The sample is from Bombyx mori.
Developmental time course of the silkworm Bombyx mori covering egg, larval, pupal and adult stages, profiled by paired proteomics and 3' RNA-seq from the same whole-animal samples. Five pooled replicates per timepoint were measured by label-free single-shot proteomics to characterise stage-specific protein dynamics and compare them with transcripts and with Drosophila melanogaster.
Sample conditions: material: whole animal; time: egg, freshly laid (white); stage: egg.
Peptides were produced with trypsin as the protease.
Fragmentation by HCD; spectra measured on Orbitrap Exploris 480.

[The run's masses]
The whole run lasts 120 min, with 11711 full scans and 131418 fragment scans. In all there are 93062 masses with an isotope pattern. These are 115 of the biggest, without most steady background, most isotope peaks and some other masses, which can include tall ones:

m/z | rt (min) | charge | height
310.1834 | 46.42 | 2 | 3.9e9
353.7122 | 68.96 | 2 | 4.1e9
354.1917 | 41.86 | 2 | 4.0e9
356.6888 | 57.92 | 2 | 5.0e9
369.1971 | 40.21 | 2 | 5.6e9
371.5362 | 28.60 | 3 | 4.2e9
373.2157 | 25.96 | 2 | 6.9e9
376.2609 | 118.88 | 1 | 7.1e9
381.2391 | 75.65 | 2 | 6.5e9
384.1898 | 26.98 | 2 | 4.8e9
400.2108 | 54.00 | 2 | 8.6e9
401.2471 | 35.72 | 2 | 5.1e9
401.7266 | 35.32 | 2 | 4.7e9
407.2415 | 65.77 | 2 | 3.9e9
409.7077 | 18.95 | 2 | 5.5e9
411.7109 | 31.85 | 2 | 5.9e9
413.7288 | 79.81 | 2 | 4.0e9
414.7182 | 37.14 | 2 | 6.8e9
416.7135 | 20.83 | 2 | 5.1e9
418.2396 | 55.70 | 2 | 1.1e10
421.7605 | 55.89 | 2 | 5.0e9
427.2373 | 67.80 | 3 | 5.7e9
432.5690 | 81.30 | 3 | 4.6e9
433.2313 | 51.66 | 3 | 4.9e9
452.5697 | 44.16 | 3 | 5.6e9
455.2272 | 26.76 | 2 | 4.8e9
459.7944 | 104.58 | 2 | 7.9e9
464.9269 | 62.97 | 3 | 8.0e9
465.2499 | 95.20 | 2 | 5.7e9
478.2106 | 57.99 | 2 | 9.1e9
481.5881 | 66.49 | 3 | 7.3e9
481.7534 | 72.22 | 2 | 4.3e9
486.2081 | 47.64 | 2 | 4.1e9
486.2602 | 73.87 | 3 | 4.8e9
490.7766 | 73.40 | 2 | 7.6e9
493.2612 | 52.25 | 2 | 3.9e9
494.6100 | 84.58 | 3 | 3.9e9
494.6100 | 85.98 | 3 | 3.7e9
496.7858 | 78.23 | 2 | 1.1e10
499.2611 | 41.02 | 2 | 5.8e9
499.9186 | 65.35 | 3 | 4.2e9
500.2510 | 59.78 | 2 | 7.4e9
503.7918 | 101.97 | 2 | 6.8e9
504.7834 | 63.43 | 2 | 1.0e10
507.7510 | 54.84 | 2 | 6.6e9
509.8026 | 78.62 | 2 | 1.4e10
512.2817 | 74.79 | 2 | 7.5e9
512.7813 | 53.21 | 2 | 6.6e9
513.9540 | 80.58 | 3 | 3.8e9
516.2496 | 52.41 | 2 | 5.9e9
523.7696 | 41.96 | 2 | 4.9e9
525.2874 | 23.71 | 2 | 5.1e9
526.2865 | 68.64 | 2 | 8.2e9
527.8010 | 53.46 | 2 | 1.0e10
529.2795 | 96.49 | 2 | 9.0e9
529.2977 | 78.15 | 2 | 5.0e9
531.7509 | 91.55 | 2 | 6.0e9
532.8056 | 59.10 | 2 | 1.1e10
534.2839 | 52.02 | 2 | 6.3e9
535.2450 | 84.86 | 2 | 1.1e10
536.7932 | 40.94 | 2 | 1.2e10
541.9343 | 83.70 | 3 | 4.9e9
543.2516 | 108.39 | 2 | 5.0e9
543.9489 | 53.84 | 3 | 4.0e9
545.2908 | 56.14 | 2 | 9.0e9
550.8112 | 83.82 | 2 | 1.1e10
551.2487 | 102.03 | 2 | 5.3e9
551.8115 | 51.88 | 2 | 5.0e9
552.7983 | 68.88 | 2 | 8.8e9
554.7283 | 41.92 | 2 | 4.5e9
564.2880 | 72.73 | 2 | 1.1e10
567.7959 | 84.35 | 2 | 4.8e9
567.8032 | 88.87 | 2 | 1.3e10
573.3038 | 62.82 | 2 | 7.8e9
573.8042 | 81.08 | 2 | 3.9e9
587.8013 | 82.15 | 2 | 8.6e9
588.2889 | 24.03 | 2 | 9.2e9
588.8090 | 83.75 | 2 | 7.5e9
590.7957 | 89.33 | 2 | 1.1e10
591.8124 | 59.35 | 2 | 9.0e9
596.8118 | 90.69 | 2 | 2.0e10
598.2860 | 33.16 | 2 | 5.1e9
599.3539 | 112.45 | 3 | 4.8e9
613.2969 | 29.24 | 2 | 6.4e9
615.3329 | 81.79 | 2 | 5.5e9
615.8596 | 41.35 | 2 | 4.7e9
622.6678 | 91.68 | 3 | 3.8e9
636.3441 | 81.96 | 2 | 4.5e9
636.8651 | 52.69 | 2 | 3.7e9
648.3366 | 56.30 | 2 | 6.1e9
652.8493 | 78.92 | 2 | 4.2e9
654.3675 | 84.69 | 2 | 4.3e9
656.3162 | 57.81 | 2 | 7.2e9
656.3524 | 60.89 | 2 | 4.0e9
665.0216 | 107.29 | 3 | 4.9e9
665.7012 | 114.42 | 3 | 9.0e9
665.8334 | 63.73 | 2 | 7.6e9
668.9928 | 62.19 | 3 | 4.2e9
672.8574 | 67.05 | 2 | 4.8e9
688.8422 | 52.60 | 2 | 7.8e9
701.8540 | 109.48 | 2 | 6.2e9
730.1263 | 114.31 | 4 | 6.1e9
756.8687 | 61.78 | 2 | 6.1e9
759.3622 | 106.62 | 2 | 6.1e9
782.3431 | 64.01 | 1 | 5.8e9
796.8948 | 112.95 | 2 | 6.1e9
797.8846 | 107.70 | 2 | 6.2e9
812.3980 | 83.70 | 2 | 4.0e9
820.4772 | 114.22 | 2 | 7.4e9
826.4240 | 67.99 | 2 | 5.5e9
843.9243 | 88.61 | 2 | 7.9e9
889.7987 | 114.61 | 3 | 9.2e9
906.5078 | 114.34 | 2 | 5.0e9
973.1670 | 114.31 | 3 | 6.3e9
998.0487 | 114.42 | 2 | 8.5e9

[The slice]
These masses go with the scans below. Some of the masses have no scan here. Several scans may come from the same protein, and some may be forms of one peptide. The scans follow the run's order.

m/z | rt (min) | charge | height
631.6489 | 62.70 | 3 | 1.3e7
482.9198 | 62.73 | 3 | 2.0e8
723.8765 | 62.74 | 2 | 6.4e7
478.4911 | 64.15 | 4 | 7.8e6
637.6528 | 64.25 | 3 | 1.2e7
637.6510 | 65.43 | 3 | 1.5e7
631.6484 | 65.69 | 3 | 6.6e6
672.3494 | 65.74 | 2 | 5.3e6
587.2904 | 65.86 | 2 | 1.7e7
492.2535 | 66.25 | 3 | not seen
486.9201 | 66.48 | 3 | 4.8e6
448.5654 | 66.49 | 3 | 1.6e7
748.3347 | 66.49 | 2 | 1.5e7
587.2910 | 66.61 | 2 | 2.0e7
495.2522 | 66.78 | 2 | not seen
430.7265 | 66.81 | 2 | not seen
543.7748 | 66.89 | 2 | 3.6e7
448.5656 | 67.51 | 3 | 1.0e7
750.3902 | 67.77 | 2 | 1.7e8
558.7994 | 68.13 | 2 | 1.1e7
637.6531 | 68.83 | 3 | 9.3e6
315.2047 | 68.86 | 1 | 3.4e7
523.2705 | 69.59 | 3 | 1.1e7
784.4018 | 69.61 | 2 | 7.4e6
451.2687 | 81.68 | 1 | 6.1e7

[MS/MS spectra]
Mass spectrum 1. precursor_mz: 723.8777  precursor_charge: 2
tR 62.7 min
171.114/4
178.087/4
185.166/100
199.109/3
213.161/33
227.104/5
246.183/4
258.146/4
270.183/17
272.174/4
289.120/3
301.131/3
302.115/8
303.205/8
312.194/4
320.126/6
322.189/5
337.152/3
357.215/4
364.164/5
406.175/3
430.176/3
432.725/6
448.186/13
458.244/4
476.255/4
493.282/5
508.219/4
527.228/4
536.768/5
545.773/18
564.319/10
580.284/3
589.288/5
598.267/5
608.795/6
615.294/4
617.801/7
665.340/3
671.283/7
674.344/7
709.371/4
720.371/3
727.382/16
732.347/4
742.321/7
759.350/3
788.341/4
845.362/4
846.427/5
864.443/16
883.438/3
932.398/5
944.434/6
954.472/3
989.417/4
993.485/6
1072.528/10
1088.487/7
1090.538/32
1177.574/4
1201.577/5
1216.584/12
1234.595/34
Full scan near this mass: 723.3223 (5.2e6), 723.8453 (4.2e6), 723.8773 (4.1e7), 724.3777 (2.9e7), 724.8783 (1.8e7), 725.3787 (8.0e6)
Sequence: VIGSPEHYAW[Trp->Kynurenin]GVK
Estimated confidence: fairly high
Fragment assignments:
171.11 → IG internal
185.17 → a_2+
199.11 → PE-CO internal
213.16 → b_2+
227.10 → PE internal
246.18 → y_2+
258.15 → IGS internal
270.18 → b_3+
301.13 → HY internal
303.21 → y_3+
357.22 → b_4+
364.16 → PEH internal
430.18 → EHY internal
432.73 → y_7++
476.26 → y_4-NH3+
493.28 → y_4+
527.23 → PEHY internal
536.77 → y_9-H2O++
545.77 → y_9++
564.32 → y_5+
580.28 → y_10-H2O++
589.29 → y_10++
598.27 → PEHYA internal
608.80 → y_11-H2O++
617.80 → y_11++
665.34 → y_12-H2O++
674.34 → y_12++
720.37 → b_7+
727.38 → y_6+
788.34 → PEHYAW[Trp->Kynurenin] internal
864.44 → y_7+
883.44 → b_8+
954.47 → b_9+
993.49 → y_8+
1072.53 → y_9-H2O+
1090.54 → y_9+
1177.57 → y_10+
1201.58 → b_11+
1216.58 → y_11-H2O+
1234.60 → y_11+

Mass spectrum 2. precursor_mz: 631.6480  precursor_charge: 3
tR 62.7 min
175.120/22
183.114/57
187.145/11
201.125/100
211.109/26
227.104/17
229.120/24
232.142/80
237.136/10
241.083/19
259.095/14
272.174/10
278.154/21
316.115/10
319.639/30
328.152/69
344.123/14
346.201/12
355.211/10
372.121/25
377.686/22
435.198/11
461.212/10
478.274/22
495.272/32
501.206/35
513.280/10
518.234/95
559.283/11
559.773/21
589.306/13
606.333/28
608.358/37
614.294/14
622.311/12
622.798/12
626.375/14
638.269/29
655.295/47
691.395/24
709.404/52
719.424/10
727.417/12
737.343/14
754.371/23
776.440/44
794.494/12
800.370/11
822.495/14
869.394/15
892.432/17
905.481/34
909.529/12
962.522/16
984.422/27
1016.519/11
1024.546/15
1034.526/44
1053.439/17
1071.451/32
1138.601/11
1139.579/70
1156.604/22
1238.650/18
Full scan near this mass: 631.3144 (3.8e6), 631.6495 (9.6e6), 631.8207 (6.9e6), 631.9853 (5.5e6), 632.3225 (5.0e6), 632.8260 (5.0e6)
Sequence: RDGLALTLSN[Ammonia-loss]DVHGNDGR
Estimated confidence: medium
Fragment assignments:
175.12 → y_1+
183.11 → LS-H2O internal
201.13 → LS internal
232.14 → y_2+
237.14 → VH internal
319.64 → y_6-NH3++
328.15 → y_6++
344.12 → GNDG internal
355.21 → b_7-H2O++
377.69 → y_7++
435.20 → y_8++
461.21 → y_4+
495.27 → b_5-H2O+
501.21 → y_5-NH3+
513.28 → b_5+
518.23 → y_5+
608.36 → b_6-H2O+
638.27 → y_6-NH3+
655.30 → y_6+
709.40 → b_7-H2O+
727.42 → b_7+
737.34 → y_7-NH3+
754.37 → y_7+
822.50 → b_8-H2O+
869.39 → y_8+
909.53 → b_9-H2O+
1024.55 → b_10+
1053.44 → y_10+
1139.58 → b_11+
1238.65 → b_12+

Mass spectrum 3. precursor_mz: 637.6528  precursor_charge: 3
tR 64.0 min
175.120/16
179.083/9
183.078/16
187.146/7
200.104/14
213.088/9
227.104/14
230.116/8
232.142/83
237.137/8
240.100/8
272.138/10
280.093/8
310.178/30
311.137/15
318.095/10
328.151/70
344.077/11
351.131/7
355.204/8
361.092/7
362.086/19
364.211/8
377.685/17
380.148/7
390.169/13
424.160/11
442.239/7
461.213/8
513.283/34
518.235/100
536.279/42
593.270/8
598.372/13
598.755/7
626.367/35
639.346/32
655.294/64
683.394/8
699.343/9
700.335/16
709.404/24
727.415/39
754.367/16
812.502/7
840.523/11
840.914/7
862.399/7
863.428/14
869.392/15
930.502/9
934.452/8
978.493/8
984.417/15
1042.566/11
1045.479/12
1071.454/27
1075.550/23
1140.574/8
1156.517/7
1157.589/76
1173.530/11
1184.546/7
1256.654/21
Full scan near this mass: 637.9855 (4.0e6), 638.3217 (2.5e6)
Sequence: RDGLALTLSN[Deamidated]DVHGNDGR
Estimated confidence: high
Fragment assignments:
175.12 → y_1+
232.14 → y_2+
237.14 → VH internal
272.14 → b_2+
318.10 → SN[Deamidated]D internal
328.15 → y_6++
355.20 → b_7-H2O++
364.21 → b_7++
377.69 → y_7++
424.16 → HGND internal
442.24 → b_4+
461.21 → y_4+
513.28 → b_5+
518.24 → y_5+
598.37 → a_6+
626.37 → b_6+
655.29 → y_6+
709.40 → b_7-H2O+
727.42 → b_7+
754.37 → y_7+
869.39 → y_8+
984.42 → y_9+
1042.57 → b_10+
1071.45 → y_10+
1157.59 → b_11+
1184.55 → y_11+
1256.65 → b_12+

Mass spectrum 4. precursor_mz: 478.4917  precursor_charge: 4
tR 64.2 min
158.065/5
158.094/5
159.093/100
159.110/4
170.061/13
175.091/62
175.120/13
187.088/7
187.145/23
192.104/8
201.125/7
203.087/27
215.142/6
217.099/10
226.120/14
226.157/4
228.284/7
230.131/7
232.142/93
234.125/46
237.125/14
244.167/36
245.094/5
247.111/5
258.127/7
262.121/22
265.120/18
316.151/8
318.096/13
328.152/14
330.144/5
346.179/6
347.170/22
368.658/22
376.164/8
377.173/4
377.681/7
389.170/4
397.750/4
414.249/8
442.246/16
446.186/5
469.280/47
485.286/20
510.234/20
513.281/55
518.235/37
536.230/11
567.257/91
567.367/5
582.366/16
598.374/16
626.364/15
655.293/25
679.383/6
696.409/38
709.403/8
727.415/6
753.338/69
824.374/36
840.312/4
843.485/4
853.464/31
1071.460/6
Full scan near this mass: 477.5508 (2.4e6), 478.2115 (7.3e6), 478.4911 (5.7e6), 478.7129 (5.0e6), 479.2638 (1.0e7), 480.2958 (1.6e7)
The same neutral mass as scan 3, at another charge and at about the same time. Recurring here: scan 3's b_7+, y_1+, y_2+, y_5+, y_6+, y_6++, y_7++ and y_10+.
Sequence: RDGLALTLSN[Deamidated]DVHGNDGR
Estimated confidence: fairly high
Fragment assignments:
158.09 → y_1-NH3+
175.12 → y_1+
232.14 → y_2+
316.15 → LSN[Deamidated] internal
318.10 → SN[Deamidated]D internal
328.15 → y_6++
330.14 → y_3-NH3+
347.17 → y_3+
377.68 → y_7++
414.25 → a_4+
442.25 → b_4+
485.29 → a_5+
513.28 → b_5+
518.24 → y_5+
536.23 → y_10++
598.37 → a_6+
626.36 → b_6+
655.29 → y_6+
709.40 → b_7-H2O+
727.42 → b_7+
1071.46 → y_10+

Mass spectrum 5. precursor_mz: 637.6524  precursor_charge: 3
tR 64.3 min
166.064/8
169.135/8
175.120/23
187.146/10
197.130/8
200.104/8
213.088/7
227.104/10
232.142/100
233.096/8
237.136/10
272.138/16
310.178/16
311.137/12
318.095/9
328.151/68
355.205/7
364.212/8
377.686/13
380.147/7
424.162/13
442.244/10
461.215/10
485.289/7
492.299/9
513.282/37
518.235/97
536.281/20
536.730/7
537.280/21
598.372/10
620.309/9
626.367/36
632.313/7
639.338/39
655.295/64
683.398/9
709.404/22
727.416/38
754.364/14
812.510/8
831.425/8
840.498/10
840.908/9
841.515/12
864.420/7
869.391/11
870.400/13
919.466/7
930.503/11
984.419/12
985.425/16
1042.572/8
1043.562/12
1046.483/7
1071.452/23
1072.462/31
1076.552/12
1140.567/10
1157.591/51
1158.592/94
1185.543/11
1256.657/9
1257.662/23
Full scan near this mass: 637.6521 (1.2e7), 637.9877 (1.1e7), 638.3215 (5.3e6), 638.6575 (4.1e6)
The same precursor as scan 3 and at about the same time. The peaks in common include scan 3's y_5+, y_6+, y_6++, y_7+, y_7++, y_8+, y_9+ and y_10+.
Sequence: RDGLALTLSN[Deamidated]DVHGNDGR
Estimated confidence: high
Fragment assignments:
175.12 → y_1+
232.14 → y_2+
237.14 → VH internal
272.14 → b_2+
318.10 → SN[Deamidated]D internal
328.15 → y_6++
355.21 → b_7-H2O++
364.21 → b_7++
377.69 → y_7++
424.16 → HGND internal
442.24 → b_4+
461.22 → y_4+
485.29 → a_5+
513.28 → b_5+
518.24 → y_5+
598.37 → a_6+
626.37 → b_6+
655.30 → y_6+
709.40 → b_7-H2O+
727.42 → b_7+
754.36 → y_7+
812.51 → a_8+
840.50 → b_8+
869.39 → y_8+
984.42 → y_9+
1071.45 → y_10+
1072.46 → y_10+ isotope
1140.57 → b_11-NH3+
1157.59 → b_11+
1256.66 → b_12+

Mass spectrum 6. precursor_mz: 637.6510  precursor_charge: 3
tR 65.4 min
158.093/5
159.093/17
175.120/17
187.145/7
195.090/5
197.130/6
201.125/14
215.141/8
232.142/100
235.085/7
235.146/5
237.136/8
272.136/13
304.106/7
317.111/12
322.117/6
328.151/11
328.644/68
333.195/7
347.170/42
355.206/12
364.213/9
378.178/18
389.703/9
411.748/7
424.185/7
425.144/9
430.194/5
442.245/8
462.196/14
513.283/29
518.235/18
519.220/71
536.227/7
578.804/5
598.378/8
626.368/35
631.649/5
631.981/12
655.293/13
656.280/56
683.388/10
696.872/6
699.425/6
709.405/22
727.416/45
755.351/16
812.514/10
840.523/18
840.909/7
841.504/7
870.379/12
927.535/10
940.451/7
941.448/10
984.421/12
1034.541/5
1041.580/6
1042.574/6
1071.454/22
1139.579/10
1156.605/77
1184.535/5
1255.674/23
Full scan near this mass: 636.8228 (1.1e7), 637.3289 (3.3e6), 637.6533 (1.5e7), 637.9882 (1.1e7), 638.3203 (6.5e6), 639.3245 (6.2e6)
Same precursor as scan 5. A modification may sit on another residue here, which would move the fragments between the two sites. The peaks in common include that scan's b_5+, b_6+, b_7+, b_7++, y_1+, y_2+, y_9+ and y_10+.
Sequence: RDGLALTLSNDVHGN[Deamidated]DGR
Estimated confidence: high
Fragment assignments:
158.09 → y_1-NH3+
175.12 → y_1+
187.15 → LT-CO internal
195.09 → HG internal
197.13 → LT-H2O internal
201.13 → LS internal
215.14 → LT internal
232.14 → y_2+
237.14 → VH internal
272.14 → b_2+
317.11 → SND internal
328.64 → y_6++
347.17 → y_3+
355.21 → b_7-H2O++
364.21 → b_7++
378.18 → y_7++
411.75 → b_8-H2O++
425.14 → HGN[Deamidated]D internal
430.19 → LSND internal
442.25 → b_4+
462.20 → y_4+
513.28 → b_5+
519.22 → y_5+
536.23 → y_10++
578.80 → b_11++
626.37 → b_6+
631.65 → precursor-H2O+++
631.98 → precursor-NH3+++
656.28 → y_6+
696.87 → b_13++
699.43 → a_7+
709.41 → b_7-H2O+
727.42 → b_7+
755.35 → y_7+
870.38 → y_8+
927.54 → b_9+
984.42 → y_9+
1041.58 → b_10+
1071.45 → y_10+
1139.58 → b_11-NH3+
1156.61 → b_11+
1184.54 → y_11+
1255.67 → b_12+

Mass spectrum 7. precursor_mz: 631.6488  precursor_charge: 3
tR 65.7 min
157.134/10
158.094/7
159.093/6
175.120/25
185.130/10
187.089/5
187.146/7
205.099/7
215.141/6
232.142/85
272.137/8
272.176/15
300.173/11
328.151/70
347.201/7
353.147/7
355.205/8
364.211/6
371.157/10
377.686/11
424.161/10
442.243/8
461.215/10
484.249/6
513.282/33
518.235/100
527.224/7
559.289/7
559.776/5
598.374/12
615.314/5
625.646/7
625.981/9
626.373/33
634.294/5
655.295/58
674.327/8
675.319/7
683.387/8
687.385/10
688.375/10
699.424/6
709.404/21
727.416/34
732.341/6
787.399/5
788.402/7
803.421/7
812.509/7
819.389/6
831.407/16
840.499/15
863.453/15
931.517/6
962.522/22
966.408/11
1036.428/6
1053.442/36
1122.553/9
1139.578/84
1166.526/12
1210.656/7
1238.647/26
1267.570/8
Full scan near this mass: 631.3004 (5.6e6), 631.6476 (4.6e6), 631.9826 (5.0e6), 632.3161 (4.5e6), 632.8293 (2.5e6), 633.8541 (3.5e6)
Against scan 6, the neutral mass is about 18.01 Da lighter. Shared peaks include scan 6's b_2+, b_4+, b_5+, b_6+, b_7+, b_7++, y_1+ and y_2+. Moved by the same mass, divided by the ion's charge: that scan's y_9+ to 966.41, y_10+ to 1053.44, y_10++ to 527.22, y_11+ to 1166.53.
Sequence: RDGLALTLSN[Ammonia-loss]DVHGNDGR
Estimated confidence: medium
Fragment assignments:
157.13 → LA-CO internal
158.09 → y_1-NH3+
175.12 → y_1+
185.13 → LA internal
187.15 → LT-CO internal
215.14 → LT internal
232.14 → y_2+
272.14 → b_2+
328.15 → y_6++
355.21 → b_7-H2O++
364.21 → b_7++
377.69 → y_7++
424.16 → HGND internal
442.24 → b_4+
461.22 → y_4+
513.28 → b_5+
518.24 → y_5+
527.22 → y_10++
598.37 → a_6+
625.65 → precursor-H2O+++
625.98 → precursor-H2O+++ isotope
626.37 → b_6+
634.29 → y_12++
655.30 → y_6+
699.42 → a_7+
709.40 → b_7-H2O+
727.42 → b_7+
812.51 → a_8+
831.41 → b_16++
840.50 → b_8+
966.41 → y_9+
1053.44 → y_10+
1122.55 → b_11-NH3+
1139.58 → b_11+
1166.53 → y_11+
1210.66 → a_12+
1238.65 → b_12+
1267.57 → y_12+

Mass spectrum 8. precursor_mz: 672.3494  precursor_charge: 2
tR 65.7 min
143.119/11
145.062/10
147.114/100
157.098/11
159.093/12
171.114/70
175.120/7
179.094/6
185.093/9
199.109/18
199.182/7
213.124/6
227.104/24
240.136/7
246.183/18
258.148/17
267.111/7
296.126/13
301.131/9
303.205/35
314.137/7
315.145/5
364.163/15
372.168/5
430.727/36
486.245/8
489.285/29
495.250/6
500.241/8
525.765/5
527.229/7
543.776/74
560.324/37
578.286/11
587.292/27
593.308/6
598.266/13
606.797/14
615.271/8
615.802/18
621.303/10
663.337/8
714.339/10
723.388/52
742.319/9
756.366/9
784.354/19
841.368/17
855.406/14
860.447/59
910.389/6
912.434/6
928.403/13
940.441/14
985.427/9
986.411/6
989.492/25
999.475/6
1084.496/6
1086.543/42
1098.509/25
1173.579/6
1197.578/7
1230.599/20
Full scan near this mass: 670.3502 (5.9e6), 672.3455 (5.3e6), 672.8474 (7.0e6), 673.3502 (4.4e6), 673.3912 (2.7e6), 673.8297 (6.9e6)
Compared with scan 1, the neutral mass is about 103.06 Da lighter. Shared peaks include scan 1's y_2+ and y_3+. Moved by the same mass: that scan's b_11+ to 1098.51 (b_10+ here).
Sequence: IGSPEHYAWGVK
Estimated confidence: fairly high
Fragment assignments:
143.12 → a_2+
145.06 → GS internal
147.11 → y_1+
157.10 → GV internal
159.09 → imm W
171.11 → b_2+
185.09 → SP internal
199.11 → PE-CO internal
227.10 → PE internal
240.14 → b_3-H2O+
246.18 → y_2+
258.15 → b_3+
267.11 → EH internal
296.13 → SPE-H2O internal
301.13 → HY internal
303.21 → y_3+
314.14 → SPE internal
315.15 → AWG internal
364.16 → PEH internal
372.17 → HYA internal
430.73 → y_7++
486.25 → y_8-H2O++
489.29 → y_4+
495.25 → y_8++
527.23 → PEHY internal
543.78 → y_9++
560.32 → y_5+
578.29 → y_10-H2O++
587.29 → y_10++
593.31 → a_6+
598.27 → PEHYA internal
606.80 → y_11-H2O++
615.80 → y_11++
621.30 → b_6+
663.34 → precursor-H2O++
723.39 → y_6+
855.41 → b_8+
860.45 → y_7+
989.49 → y_8+
1086.54 → y_9+
1098.51 → b_10+
1173.58 → y_10+
1197.58 → b_11+
1230.60 → y_11+

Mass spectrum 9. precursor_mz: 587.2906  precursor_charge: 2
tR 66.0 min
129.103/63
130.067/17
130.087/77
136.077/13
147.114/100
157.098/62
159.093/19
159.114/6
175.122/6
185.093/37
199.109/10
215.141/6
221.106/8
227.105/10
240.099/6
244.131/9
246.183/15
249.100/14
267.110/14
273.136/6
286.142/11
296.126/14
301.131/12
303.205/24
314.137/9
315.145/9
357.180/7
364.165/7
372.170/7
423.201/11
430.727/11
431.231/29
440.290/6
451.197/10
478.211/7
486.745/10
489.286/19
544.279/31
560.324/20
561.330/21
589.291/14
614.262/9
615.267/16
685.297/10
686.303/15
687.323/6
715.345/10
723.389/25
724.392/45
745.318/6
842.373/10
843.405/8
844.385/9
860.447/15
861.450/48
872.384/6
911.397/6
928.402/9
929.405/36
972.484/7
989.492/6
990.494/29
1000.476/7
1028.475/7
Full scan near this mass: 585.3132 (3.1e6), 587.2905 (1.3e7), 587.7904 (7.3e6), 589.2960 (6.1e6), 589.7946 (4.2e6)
Compared with scan 8, the neutral mass is about 170.12 Da lighter. The peaks in common include scan 8's y_2+, y_3+, y_4+, y_5+, y_6+, y_7+, y_7++ and y_8+. Moved by the same mass: that scan's b_6+ to 451.20 (b_4+ here), b_8+ to 685.30 (b_6+ here), b_10+ to 928.40 (b_8+ here).
Sequence: SPEHYAWGVK
Estimated confidence: high
Fragment assignments:
129.10 → y_1-H2O+
130.09 → y_1-NH3+
136.08 → imm Y
147.11 → y_1+
157.10 → a_2+
159.09 → imm W
185.09 → b_2+
199.11 → PE-CO internal
227.11 → PE internal
246.18 → y_2+
249.10 → EH-H2O internal
267.11 → EH internal
273.14 → HY-CO internal
286.14 → a_3+
296.13 → b_3-H2O+
301.13 → HY internal
303.21 → y_3+
314.14 → b_3+
364.17 → PEH internal
372.17 → HYA internal
423.20 → a_4+
430.73 → y_7++
451.20 → b_4+
478.21 → YAWG internal
489.29 → y_4+
560.32 → y_5+
614.26 → b_5+
685.30 → b_6+
723.39 → y_6+
860.45 → y_7+
928.40 → b_8+
989.49 → y_8+

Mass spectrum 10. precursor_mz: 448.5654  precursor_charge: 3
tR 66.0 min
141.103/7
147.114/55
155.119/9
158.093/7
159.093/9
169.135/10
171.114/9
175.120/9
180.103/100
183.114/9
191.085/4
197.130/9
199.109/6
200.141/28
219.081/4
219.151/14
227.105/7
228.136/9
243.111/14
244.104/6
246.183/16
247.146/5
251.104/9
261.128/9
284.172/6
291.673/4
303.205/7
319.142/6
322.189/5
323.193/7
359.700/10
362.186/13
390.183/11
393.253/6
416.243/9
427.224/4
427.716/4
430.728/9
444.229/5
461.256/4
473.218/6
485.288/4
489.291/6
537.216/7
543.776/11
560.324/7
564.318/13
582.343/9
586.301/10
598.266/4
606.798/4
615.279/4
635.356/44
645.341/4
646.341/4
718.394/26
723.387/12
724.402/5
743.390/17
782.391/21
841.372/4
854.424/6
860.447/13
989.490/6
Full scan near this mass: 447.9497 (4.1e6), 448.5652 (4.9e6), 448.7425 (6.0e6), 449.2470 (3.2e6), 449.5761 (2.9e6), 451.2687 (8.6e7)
The same neutral mass as scan 8, at another charge and at about the same time. Shared peaks include scan 8's y_2+, y_3+, y_5+, y_6+, y_7+, y_7++, y_8+ and y_9++.
Sequence: IGSPEHYAWGVK
Estimated confidence: high
Fragment assignments:
147.11 → y_1+
159.09 → imm W
171.11 → b_2+
246.18 → y_2+
303.21 → y_3+
430.73 → y_7++
543.78 → y_9++
560.32 → y_5+
598.27 → PEHYA internal
606.80 → y_11-H2O++
723.39 → y_6+
860.45 → y_7+
989.49 → y_8+

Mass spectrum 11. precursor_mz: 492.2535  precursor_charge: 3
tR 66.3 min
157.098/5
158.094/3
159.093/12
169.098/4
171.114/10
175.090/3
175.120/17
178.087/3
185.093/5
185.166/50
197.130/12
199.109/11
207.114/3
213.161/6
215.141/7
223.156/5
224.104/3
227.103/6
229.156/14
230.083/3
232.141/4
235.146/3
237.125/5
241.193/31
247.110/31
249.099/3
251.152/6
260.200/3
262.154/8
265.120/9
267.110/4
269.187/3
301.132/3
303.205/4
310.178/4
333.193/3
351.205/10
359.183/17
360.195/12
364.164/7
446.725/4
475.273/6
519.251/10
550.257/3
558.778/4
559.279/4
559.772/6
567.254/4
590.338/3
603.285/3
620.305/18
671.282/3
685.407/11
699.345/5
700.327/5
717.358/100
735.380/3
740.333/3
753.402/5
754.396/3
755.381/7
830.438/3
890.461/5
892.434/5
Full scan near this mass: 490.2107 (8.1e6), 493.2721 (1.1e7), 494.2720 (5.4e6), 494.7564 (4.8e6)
Sequence: VIGSPEHYAW[Dioxidation]GVK
Estimated confidence: low
Fragment assignments:
159.09 → imm W
185.17 → a_2+
213.16 → b_2+
229.16 → y_2-NH3+
303.21 → y_3+
446.73 → y_7++
559.77 → y_9++
603.29 → y_10++
755.38 → y_6+
892.43 → y_7+

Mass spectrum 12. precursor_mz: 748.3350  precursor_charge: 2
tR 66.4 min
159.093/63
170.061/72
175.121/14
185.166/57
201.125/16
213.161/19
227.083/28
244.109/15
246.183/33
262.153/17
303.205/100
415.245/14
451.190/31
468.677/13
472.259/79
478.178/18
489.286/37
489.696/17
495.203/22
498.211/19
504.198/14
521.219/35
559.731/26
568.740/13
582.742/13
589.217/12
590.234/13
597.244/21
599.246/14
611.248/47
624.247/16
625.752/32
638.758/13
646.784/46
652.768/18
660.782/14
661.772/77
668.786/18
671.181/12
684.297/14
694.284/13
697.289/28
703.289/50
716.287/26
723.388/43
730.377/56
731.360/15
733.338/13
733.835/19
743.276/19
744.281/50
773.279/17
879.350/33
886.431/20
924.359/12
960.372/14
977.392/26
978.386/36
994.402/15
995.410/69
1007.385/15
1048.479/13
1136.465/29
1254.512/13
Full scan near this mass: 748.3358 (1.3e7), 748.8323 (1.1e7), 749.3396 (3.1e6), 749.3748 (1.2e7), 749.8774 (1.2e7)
Against scan 1, the neutral mass is about 48.91 Da heavier. Recurring here: scan 1's b_2+, y_2+ and y_3+.
Sequence: VIGSPEHYAWGVK, carrying an iron(III) ion in place of three protons (+52.911 Da) at an undetermined site
Estimated confidence: fairly high
Fragment assignments:
159.09 → imm W
185.17 → a_2+
213.16 → b_2+
246.18 → y_2+
303.21 → y_3+
468.68 → b_8++
472.26 → y_4-NH3+
489.29 → y_4+
504.20 → b_9++
597.24 → b_10++
625.75 → b_11++
723.39 → y_6+
773.28 → b_7+
1007.39 → b_9+

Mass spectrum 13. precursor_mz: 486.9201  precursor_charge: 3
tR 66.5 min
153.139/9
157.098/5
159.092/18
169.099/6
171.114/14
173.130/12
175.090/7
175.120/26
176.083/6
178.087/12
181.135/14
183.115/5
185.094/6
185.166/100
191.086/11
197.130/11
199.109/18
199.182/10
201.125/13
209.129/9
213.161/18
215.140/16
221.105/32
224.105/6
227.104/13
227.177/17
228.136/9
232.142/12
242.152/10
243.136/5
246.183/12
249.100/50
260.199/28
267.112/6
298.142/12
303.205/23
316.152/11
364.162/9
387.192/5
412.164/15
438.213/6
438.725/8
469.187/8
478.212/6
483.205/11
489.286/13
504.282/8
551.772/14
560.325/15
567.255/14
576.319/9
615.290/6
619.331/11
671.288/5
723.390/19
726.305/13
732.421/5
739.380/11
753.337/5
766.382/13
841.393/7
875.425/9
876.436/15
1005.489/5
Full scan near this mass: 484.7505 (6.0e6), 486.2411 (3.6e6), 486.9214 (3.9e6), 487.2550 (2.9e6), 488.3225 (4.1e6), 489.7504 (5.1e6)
Relative to scan 1, this peptide measures about 12.00 Da heavier. Recurring here: scan 1's b_2+, y_2+ and y_3+. Shifted by that mass, divided by the ion's charge: that scan's y_7+ to 876.44, y_7++ to 438.73, y_8+ to 1005.49, y_9++ to 551.77.
Sequence: VIGSPEH[Oxidation]YAWGVK
Estimated confidence: medium
Fragment assignments:
159.09 → imm W
185.17 → a_2+
213.16 → b_2+
246.18 → y_2+
303.21 → y_3+
438.73 → y_7++
478.21 → YAWG internal
489.29 → y_4+
551.77 → y_9++
560.33 → y_5+
615.29 → y_11-NH3++
723.39 → y_6+
876.44 → y_7+
1005.49 → y_8+

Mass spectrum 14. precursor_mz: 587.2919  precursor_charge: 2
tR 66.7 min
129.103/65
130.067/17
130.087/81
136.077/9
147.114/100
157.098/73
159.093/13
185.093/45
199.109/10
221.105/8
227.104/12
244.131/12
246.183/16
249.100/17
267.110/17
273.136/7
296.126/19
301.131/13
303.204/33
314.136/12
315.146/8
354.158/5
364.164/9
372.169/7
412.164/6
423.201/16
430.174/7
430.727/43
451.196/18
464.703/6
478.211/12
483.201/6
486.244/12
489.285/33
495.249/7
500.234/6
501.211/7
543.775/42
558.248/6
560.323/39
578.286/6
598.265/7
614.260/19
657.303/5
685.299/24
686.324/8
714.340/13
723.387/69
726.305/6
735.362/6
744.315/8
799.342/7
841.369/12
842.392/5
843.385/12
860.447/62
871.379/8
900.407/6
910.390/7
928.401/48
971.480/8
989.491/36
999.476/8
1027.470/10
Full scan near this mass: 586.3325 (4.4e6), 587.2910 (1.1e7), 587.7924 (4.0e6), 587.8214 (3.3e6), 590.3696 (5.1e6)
The same precursor as scan 9. Recurring here: scan 9's y_2+, y_3+, y_4+, y_5+, y_6+, y_7+, y_7++ and y_8+.
Sequence: SPEHYAWGVK
Estimated confidence: high
Fragment assignments:
129.10 → y_1-H2O+
130.09 → y_1-NH3+
136.08 → imm Y
147.11 → y_1+
157.10 → a_2+
159.09 → imm W
185.09 → b_2+
199.11 → PE-CO internal
227.10 → PE internal
246.18 → y_2+
249.10 → EH-H2O internal
267.11 → EH internal
273.14 → HY-CO internal
296.13 → b_3-H2O+
301.13 → HY internal
303.20 → y_3+
314.14 → b_3+
315.15 → AWG internal
364.16 → PEH internal
372.17 → HYA internal
412.16 → EHY-H2O internal
423.20 → a_4+
430.17 → EHY internal
430.73 → y_7++
451.20 → b_4+
464.70 → b_8++
478.21 → YAWG internal
486.24 → y_8-H2O++
489.29 → y_4+
495.25 → y_8++
501.21 → EHYA internal
543.78 → y_9++
558.25 → HYAW internal
560.32 → y_5+
578.29 → precursor-H2O++
598.27 → PEHYA internal
614.26 → b_5+
657.30 → a_6+
685.30 → b_6+
723.39 → y_6+
843.39 → a_7+
860.45 → y_7+
871.38 → b_7+
900.41 → a_8+
910.39 → b_8-H2O+
928.40 → b_8+
971.48 → y_8-H2O+
989.49 → y_8+
999.48 → a_9+
1027.47 → b_9+

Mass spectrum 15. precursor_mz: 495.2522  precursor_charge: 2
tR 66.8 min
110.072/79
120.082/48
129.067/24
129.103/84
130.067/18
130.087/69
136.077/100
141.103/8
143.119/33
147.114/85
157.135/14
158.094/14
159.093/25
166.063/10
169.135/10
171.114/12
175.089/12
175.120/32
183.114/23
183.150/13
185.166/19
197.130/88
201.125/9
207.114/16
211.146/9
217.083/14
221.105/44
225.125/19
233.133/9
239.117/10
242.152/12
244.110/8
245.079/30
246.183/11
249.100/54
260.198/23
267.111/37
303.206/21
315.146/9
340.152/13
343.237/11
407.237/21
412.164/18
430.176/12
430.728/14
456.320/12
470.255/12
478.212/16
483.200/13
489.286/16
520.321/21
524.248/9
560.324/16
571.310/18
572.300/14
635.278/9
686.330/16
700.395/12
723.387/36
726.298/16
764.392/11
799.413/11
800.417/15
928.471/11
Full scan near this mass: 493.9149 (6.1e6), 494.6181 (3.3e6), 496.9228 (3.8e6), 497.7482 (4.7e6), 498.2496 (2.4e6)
Compared with scan 9, this peptide measures about 184.08 Da lighter. Recurring here: that scan's y_1+, y_2+, y_3+, y_4+, y_5+, y_6+ and y_7++. Moved by the same mass: that scan's b_5+ to 430.18 (b_3+ here).
Sequence: EHYAWGVK
Estimated confidence: fairly high
Fragment assignments:
110.07 → imm H
129.10 → y_1-H2O+
130.09 → y_1-NH3+
136.08 → imm Y
147.11 → y_1+
159.09 → imm W
239.12 → a_2+
244.11 → WG internal
246.18 → y_2+
249.10 → b_2-H2O+
267.11 → b_2+
303.21 → y_3+
315.15 → AWG internal
412.16 → b_3-H2O+
430.18 → b_3+
430.73 → y_7++
478.21 → YAWG internal
483.20 → b_4-H2O+
489.29 → y_4+
560.32 → y_5+
723.39 → y_6+

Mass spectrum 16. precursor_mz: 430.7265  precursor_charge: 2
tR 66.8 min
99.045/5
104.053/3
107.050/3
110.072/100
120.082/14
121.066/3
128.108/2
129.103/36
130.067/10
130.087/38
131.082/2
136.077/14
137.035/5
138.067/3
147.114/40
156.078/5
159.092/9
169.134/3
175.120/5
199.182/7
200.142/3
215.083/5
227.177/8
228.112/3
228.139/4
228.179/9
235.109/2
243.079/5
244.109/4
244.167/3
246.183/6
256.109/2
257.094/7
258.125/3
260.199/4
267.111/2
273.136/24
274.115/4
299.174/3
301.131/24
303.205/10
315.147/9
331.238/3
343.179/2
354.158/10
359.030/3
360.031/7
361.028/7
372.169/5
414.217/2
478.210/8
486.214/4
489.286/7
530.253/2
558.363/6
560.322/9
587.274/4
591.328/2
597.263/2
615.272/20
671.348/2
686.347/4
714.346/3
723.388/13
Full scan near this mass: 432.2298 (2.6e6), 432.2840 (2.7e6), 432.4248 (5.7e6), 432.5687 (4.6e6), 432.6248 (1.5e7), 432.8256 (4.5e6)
Against scan 15, the neutral mass is about 129.05 Da lighter. The peaks in common include that scan's y_1+, y_2+, y_3+, y_4+, y_5+ and y_6+. Moved by the same mass: scan 15's b_3+ to 301.13 (b_2+ here).
Sequence: HYAWGVK
Estimated confidence: high
Fragment assignments:
110.07 → imm H
129.10 → y_1-H2O+
130.09 → y_1-NH3+
136.08 → imm Y
147.11 → y_1+
159.09 → imm W
235.11 → YA internal
244.11 → WG internal
246.18 → y_2+
258.13 → AW internal
273.14 → a_2+
301.13 → b_2+
303.21 → y_3+
315.15 → AWG internal
343.18 → WGV internal
354.16 → b_3-H2O+
372.17 → b_3+
414.22 → AWGV internal
478.21 → YAWG internal
489.29 → y_4+
560.32 → y_5+
587.27 → a_5+
597.26 → b_5-H2O+
615.27 → b_5+
686.35 → a_6+
714.35 → b_6+
723.39 → y_6+

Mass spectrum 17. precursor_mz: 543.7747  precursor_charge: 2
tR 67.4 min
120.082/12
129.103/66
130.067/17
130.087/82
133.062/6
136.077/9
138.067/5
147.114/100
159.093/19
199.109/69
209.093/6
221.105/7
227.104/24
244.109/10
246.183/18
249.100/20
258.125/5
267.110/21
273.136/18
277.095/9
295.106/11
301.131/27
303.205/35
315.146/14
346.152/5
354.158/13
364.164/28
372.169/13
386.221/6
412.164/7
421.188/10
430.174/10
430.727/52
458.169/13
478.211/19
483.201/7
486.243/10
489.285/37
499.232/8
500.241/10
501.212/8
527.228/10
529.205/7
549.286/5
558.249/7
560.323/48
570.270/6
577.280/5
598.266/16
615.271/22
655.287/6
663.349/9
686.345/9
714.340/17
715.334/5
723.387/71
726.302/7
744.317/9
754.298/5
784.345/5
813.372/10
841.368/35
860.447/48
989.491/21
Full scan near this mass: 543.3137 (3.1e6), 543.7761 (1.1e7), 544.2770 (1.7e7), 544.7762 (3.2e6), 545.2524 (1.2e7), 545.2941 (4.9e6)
Compared with scan 9, the neutral mass is about 87.03 Da lighter. Shared peaks include that scan's y_2+, y_3+, y_4+, y_5+, y_6+, y_7+, y_7++ and y_8+. Shifted by that mass: that scan's b_3+ to 227.10 (b_2+ here), b_4+ to 364.16 (b_3+ here), b_5+ to 527.23 (b_4+ here), b_6+ to 598.27 (b_5+ here), b_8+ to 841.37 (b_7+ here).
Sequence: PEHYAWGVK
Estimated confidence: high
Fragment assignments:
129.10 → y_1-H2O+
130.09 → y_1-NH3+
136.08 → imm Y
147.11 → y_1+
159.09 → imm W
199.11 → a_2+
209.09 → b_2-H2O+
227.10 → b_2+
244.11 → WG internal
246.18 → y_2+
249.10 → EH-H2O internal
258.13 → AW internal
267.11 → EH internal
273.14 → HY-CO internal
301.13 → HY internal
303.21 → y_3+
315.15 → AWG internal
346.15 → b_3-H2O+
364.16 → b_3+
372.17 → HYA internal
412.16 → EHY-H2O internal
421.19 → b_7++
430.17 → EHY internal
430.73 → y_7++
478.21 → YAWG internal
486.24 → y_8-H2O++
489.29 → y_4+
499.23 → a_4+
501.21 → EHYA internal
527.23 → b_4+
558.25 → HYAW internal
560.32 → y_5+
570.27 → a_5+
598.27 → b_5+
723.39 → y_6+
784.35 → b_6+
813.37 → a_7+
841.37 → b_7+
860.45 → y_7+
989.49 → y_8+

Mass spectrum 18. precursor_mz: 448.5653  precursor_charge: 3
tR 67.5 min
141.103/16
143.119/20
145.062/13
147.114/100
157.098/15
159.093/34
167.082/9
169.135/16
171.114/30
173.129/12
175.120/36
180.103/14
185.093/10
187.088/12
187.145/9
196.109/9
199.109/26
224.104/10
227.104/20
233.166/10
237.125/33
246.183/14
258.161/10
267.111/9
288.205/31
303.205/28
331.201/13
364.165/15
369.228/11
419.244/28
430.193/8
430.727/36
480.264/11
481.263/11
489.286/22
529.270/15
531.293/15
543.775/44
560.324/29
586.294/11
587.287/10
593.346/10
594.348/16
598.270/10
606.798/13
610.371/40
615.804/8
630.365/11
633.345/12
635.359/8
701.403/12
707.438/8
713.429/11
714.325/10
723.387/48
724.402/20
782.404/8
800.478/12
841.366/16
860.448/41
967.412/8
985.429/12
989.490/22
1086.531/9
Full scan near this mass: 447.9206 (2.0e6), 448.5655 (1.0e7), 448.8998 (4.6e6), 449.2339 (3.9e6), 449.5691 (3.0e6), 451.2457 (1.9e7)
The same precursor as scan 10, but 2 min later. The peaks in common include scan 10's y_2+, y_3+, y_5+, y_6+, y_7+, y_7++, y_8+ and y_9++.
Sequence: IGSPEHYAWGVK
Estimated confidence: high
Fragment assignments:
143.12 → a_2+
145.06 → GS internal
147.11 → y_1+
157.10 → GV internal
159.09 → imm W
167.08 → SP-H2O internal
171.11 → b_2+
185.09 → SP internal
199.11 → PE-CO internal
227.10 → PE internal
246.18 → y_2+
267.11 → EH internal
303.21 → y_3+
364.17 → PEH internal
430.73 → y_7++
489.29 → y_4+
543.78 → y_9++
560.32 → y_5+
587.29 → y_10++
598.27 → PEHYA internal
606.80 → y_11-H2O++
615.80 → y_11++
723.39 → y_6+
860.45 → y_7+
989.49 → y_8+

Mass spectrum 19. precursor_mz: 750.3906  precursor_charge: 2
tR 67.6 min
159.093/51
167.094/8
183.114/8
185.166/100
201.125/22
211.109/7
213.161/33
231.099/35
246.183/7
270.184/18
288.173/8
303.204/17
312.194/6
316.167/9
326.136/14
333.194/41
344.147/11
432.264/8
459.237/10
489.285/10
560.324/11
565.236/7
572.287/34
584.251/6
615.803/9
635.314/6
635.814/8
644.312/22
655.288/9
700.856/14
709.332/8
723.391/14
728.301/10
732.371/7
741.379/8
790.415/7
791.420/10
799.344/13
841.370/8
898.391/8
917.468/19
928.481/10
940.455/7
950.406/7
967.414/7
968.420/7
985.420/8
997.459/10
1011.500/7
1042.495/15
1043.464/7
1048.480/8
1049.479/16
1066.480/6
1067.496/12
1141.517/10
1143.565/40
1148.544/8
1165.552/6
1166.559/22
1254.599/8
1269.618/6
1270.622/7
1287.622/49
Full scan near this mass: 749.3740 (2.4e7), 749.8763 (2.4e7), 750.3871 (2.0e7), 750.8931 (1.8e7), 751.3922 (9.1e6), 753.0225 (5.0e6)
Compared with scan 12, the neutral mass is about 4.11 Da heavier. Shared peaks include that scan's b_2+, y_2+, y_3+, y_4+ and y_6+. Moved by the same mass: that scan's b_9+ to 1011.50.
Sequence: VIGSPEH[Carbamidomethyl]YAWGVK
Estimated confidence: fairly high
Fragment assignments:
159.09 → imm W
185.17 → a_2+
213.16 → b_2+
246.18 → y_2+
270.18 → b_3+
303.20 → y_3+
459.24 → y_7++
489.29 → y_4+
560.32 → y_5+
572.29 → y_9++
584.25 → PEH[Carbamidomethyl]Y internal
615.80 → y_10++
635.31 → y_11-H2O++
635.81 → y_11-H2O++ isotope
644.31 → y_11++
655.29 → PEH[Carbamidomethyl]YA internal
700.86 → y_12++
723.39 → y_6+
741.38 → precursor-H2O++
841.37 → PEH[Carbamidomethyl]YAW internal
917.47 → y_7+
940.46 → b_8+
1011.50 → b_9+
1143.57 → y_9+
1254.60 → b_11+
1269.62 → y_11-H2O+
1270.62 → y_11-H2O+ isotope
1287.62 → y_11+

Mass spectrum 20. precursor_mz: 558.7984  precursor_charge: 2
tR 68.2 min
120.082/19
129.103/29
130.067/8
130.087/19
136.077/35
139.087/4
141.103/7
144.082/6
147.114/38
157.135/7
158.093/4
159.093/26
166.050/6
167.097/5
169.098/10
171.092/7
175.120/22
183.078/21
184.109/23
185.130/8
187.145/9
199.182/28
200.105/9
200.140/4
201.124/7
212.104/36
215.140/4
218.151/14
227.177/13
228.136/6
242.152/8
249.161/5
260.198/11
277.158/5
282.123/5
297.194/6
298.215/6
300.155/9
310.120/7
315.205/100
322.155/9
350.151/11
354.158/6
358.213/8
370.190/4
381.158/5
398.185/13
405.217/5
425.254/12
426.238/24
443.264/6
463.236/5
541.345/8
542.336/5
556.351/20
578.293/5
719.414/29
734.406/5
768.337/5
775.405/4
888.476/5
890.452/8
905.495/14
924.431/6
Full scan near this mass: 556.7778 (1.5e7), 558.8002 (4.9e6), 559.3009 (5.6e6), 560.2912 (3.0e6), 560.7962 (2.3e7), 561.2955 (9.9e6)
Sequence: T[Dehydrated]QWYLQPAK
Estimated confidence: fairly high
Fragment assignments:
129.10 → y_1-H2O+
130.09 → y_1-NH3+
136.08 → imm Y
141.10 → PA-CO internal
147.11 → y_1+
159.09 → imm W
169.10 → PA internal
184.11 → a_2+
200.14 → y_2-H2O+
201.12 → y_2-NH3+
212.10 → b_2+
218.15 → y_2+
242.15 → LQ internal
249.16 → YL-CO internal
277.16 → YL internal
297.19 → y_3-H2O+
315.21 → y_3+
322.16 → WY-CO internal
350.15 → WY internal
370.19 → a_3+
381.16 → b_3-NH3+
398.19 → b_3+
405.22 → YLQ internal
425.25 → y_4-H2O+
426.24 → y_4-NH3+
443.26 → y_4+
463.24 → WYL internal
556.35 → y_5+
719.41 → y_6+
905.50 → y_7+

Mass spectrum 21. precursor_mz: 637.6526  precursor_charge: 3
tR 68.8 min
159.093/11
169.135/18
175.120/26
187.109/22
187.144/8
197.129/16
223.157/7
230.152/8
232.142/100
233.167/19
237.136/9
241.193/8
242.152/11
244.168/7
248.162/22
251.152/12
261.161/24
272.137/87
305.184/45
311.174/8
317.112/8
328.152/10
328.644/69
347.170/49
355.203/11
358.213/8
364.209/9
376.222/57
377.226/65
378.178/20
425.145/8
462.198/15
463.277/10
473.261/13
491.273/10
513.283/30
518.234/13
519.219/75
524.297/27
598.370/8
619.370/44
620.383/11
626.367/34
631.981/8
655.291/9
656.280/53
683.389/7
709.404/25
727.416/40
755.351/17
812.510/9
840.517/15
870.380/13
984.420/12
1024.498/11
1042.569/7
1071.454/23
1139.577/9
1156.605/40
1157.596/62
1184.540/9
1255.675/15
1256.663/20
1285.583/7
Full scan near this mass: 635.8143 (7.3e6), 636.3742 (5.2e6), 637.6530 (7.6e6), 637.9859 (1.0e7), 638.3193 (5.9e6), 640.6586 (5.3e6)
Same precursor as scan 3, but 5 min later. A modification may sit on another residue here, which would move the fragments between the two sites. Recurring here: scan 3's b_6+, b_7+, b_7++, y_1+, y_2+, y_9+, y_10+ and y_11+.
Sequence: RDGLALTLSNDVHGN[Deamidated]DGR
Estimated confidence: high
Fragment assignments:
175.12 → y_1+
232.14 → y_2+
237.14 → VH internal
242.15 → GLA internal
272.14 → b_2+
317.11 → SND internal
328.64 → y_6++
347.17 → y_3+
355.20 → b_7-H2O++
364.21 → b_7++
378.18 → y_7++
425.15 → HGN[Deamidated]D internal
462.20 → y_4+
513.28 → b_5+
519.22 → y_5+
598.37 → a_6+
626.37 → b_6+
631.98 → precursor-NH3+++
656.28 → y_6+
709.40 → b_7-H2O+
727.42 → b_7+
755.35 → y_7+
870.38 → y_8+
984.42 → y_9+
1071.45 → y_10+
1139.58 → b_11-NH3+
1156.61 → b_11+
1184.54 → y_11+
1255.68 → b_12+
1285.58 → y_12+

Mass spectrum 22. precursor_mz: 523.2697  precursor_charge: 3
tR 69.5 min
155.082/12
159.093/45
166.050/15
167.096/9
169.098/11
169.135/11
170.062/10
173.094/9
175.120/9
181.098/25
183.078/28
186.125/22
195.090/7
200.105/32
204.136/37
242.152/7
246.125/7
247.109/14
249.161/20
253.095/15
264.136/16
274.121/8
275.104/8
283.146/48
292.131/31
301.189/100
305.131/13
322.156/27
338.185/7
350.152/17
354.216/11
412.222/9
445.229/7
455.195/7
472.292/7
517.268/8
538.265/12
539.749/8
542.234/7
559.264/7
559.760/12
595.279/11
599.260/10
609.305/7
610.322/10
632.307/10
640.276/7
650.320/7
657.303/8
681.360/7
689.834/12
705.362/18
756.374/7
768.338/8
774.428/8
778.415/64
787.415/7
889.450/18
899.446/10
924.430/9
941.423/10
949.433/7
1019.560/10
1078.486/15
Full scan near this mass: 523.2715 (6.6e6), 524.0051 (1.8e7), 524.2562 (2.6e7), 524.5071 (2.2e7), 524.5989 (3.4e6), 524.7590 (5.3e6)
Sequence: AQWYLQPAKYDK[Carbamidomethyl]
Estimated confidence: very low
Competing matches: AQWYLQPAK[Carbamidomethyl]YDK - very low
Fragment assignments (best match):
159.09 → imm W
183.08 → b_2-NH3+
186.13 → y_1-H2O+
200.11 → b_2+
204.14 → y_1+
445.23 → y_7-NH3++
517.27 → precursor-H2O+++
610.32 → y_4+
681.36 → y_5+
778.42 → y_6+
889.45 → y_7-NH3+
1019.56 → y_8+

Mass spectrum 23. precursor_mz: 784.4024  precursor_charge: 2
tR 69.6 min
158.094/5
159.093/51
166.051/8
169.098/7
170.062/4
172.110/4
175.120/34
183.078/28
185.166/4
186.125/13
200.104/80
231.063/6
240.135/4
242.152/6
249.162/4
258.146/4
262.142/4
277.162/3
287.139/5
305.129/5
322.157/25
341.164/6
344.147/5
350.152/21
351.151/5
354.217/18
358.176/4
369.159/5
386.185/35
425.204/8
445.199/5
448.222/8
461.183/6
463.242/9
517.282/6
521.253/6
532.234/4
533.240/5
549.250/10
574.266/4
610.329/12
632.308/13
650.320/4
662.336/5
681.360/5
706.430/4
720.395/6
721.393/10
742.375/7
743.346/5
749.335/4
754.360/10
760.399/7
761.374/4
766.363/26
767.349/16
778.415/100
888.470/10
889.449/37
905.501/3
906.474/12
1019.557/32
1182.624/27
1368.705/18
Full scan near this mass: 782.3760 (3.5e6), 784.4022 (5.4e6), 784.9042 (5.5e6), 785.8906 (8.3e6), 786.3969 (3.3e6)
Sequence: AQWYLQPAK[Carbamidomethyl]YDK
Estimated confidence: fairly high
Fragment assignments:
159.09 → imm W
169.10 → PA internal
172.11 → a_2+
183.08 → b_2-NH3+
200.10 → b_2+
242.15 → LQ internal
262.14 → y_2+
322.16 → WY-CO internal
350.15 → WY internal
354.22 → PAK[Carbamidomethyl] internal
369.16 → b_3-NH3+
386.19 → b_3+
425.20 → y_3+
517.28 → PAK[Carbamidomethyl]Y internal
521.25 → a_4+
549.25 → b_4+
610.33 → y_4+
632.31 → PAK[Carbamidomethyl]YD internal
662.34 → b_5+
681.36 → y_5+
760.40 → y_6-H2O+
778.42 → y_6+
888.47 → y_7-H2O+
889.45 → y_7-NH3+
906.47 → y_7+
1019.56 → y_8+
1182.62 → y_9+
1368.71 → y_10+

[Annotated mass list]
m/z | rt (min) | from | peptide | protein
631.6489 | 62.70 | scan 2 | RDGLALTLSN[Ammonia-loss]DVHGNDGR (uncertain) | a variant or close relative of LP3, if the peptide is right
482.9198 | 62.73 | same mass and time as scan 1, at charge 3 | VIGSPEHYAW[Trp->Kynurenin]GVK | a variant or close relative of LP3
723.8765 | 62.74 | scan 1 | VIGSPEHYAW[Trp->Kynurenin]GVK | a variant or close relative of LP3
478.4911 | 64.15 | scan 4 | RDGLALTLSN[Deamidated]DVHGNDGR | a variant or close relative of LP3
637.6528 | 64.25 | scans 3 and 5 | RDGLALTLSN[Deamidated]DVHGNDGR | a variant or close relative of LP3
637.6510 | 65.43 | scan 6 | RDGLALTLSNDVHGN[Deamidated]DGR | a variant or close relative of LP3
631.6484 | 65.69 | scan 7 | RDGLALTLSN[Ammonia-loss]DVHGNDGR (uncertain) | a variant or close relative of LP3, if the peptide is right
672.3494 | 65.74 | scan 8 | IGSPEHYAWGVK | a variant or close relative of LP3
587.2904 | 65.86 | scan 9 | SPEHYAWGVK | a variant or close relative of LP3
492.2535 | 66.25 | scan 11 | VIGSPEHYAW[Dioxidation]GVK (only a guess) | a variant or close relative of LP3, if the peptide is right
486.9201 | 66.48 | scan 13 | VIGSPEH[Oxidation]YAWGVK (uncertain) | a variant or close relative of LP3, if the peptide is right
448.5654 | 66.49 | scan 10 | IGSPEHYAWGVK | a variant or close relative of LP3
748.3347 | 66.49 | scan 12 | VIGSPEHYAWGVK with an iron(III) ion in place of three protons (+52.911 Da) (unlocalised) | a variant or close relative of LP3
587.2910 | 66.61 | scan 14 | SPEHYAWGVK | a variant or close relative of LP3
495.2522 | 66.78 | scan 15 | EHYAWGVK | a variant or close relative of LP3
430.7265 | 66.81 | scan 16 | HYAWGVK | a variant or close relative of LP3
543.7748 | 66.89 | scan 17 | PEHYAWGVK | a variant or close relative of LP3
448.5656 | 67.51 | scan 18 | IGSPEHYAWGVK | a variant or close relative of LP3
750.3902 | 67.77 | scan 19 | VIGSPEH[Carbamidomethyl]YAWGVK | a variant or close relative of LP3
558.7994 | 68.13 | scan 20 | T[Dehydrated]QWYLQPAK | a variant or close relative of LP3
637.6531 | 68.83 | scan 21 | RDGLALTLSNDVHGN[Deamidated]DGR | a variant or close relative of LP3
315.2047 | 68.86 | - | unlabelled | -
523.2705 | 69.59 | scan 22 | AQWYLQPAKYDK[Carbamidomethyl] (only a guess) | a variant or close relative of LP3, if the peptide is right
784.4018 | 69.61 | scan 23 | AQWYLQPAK[Carbamidomethyl]YDK | a variant or close relative of LP3
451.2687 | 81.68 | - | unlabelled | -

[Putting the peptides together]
- Scans 1, 3, 4, 5, 6, 8, 9, 10, 12, 14, 15, 16, 17, 18, 19, 20, 21 and 23: 9 peptides of Low molecular mass lipoprotein 3 (LP3, Q00802) or of its close relatives. Scans 2, 7, 11, 13 and 22 may belong here too.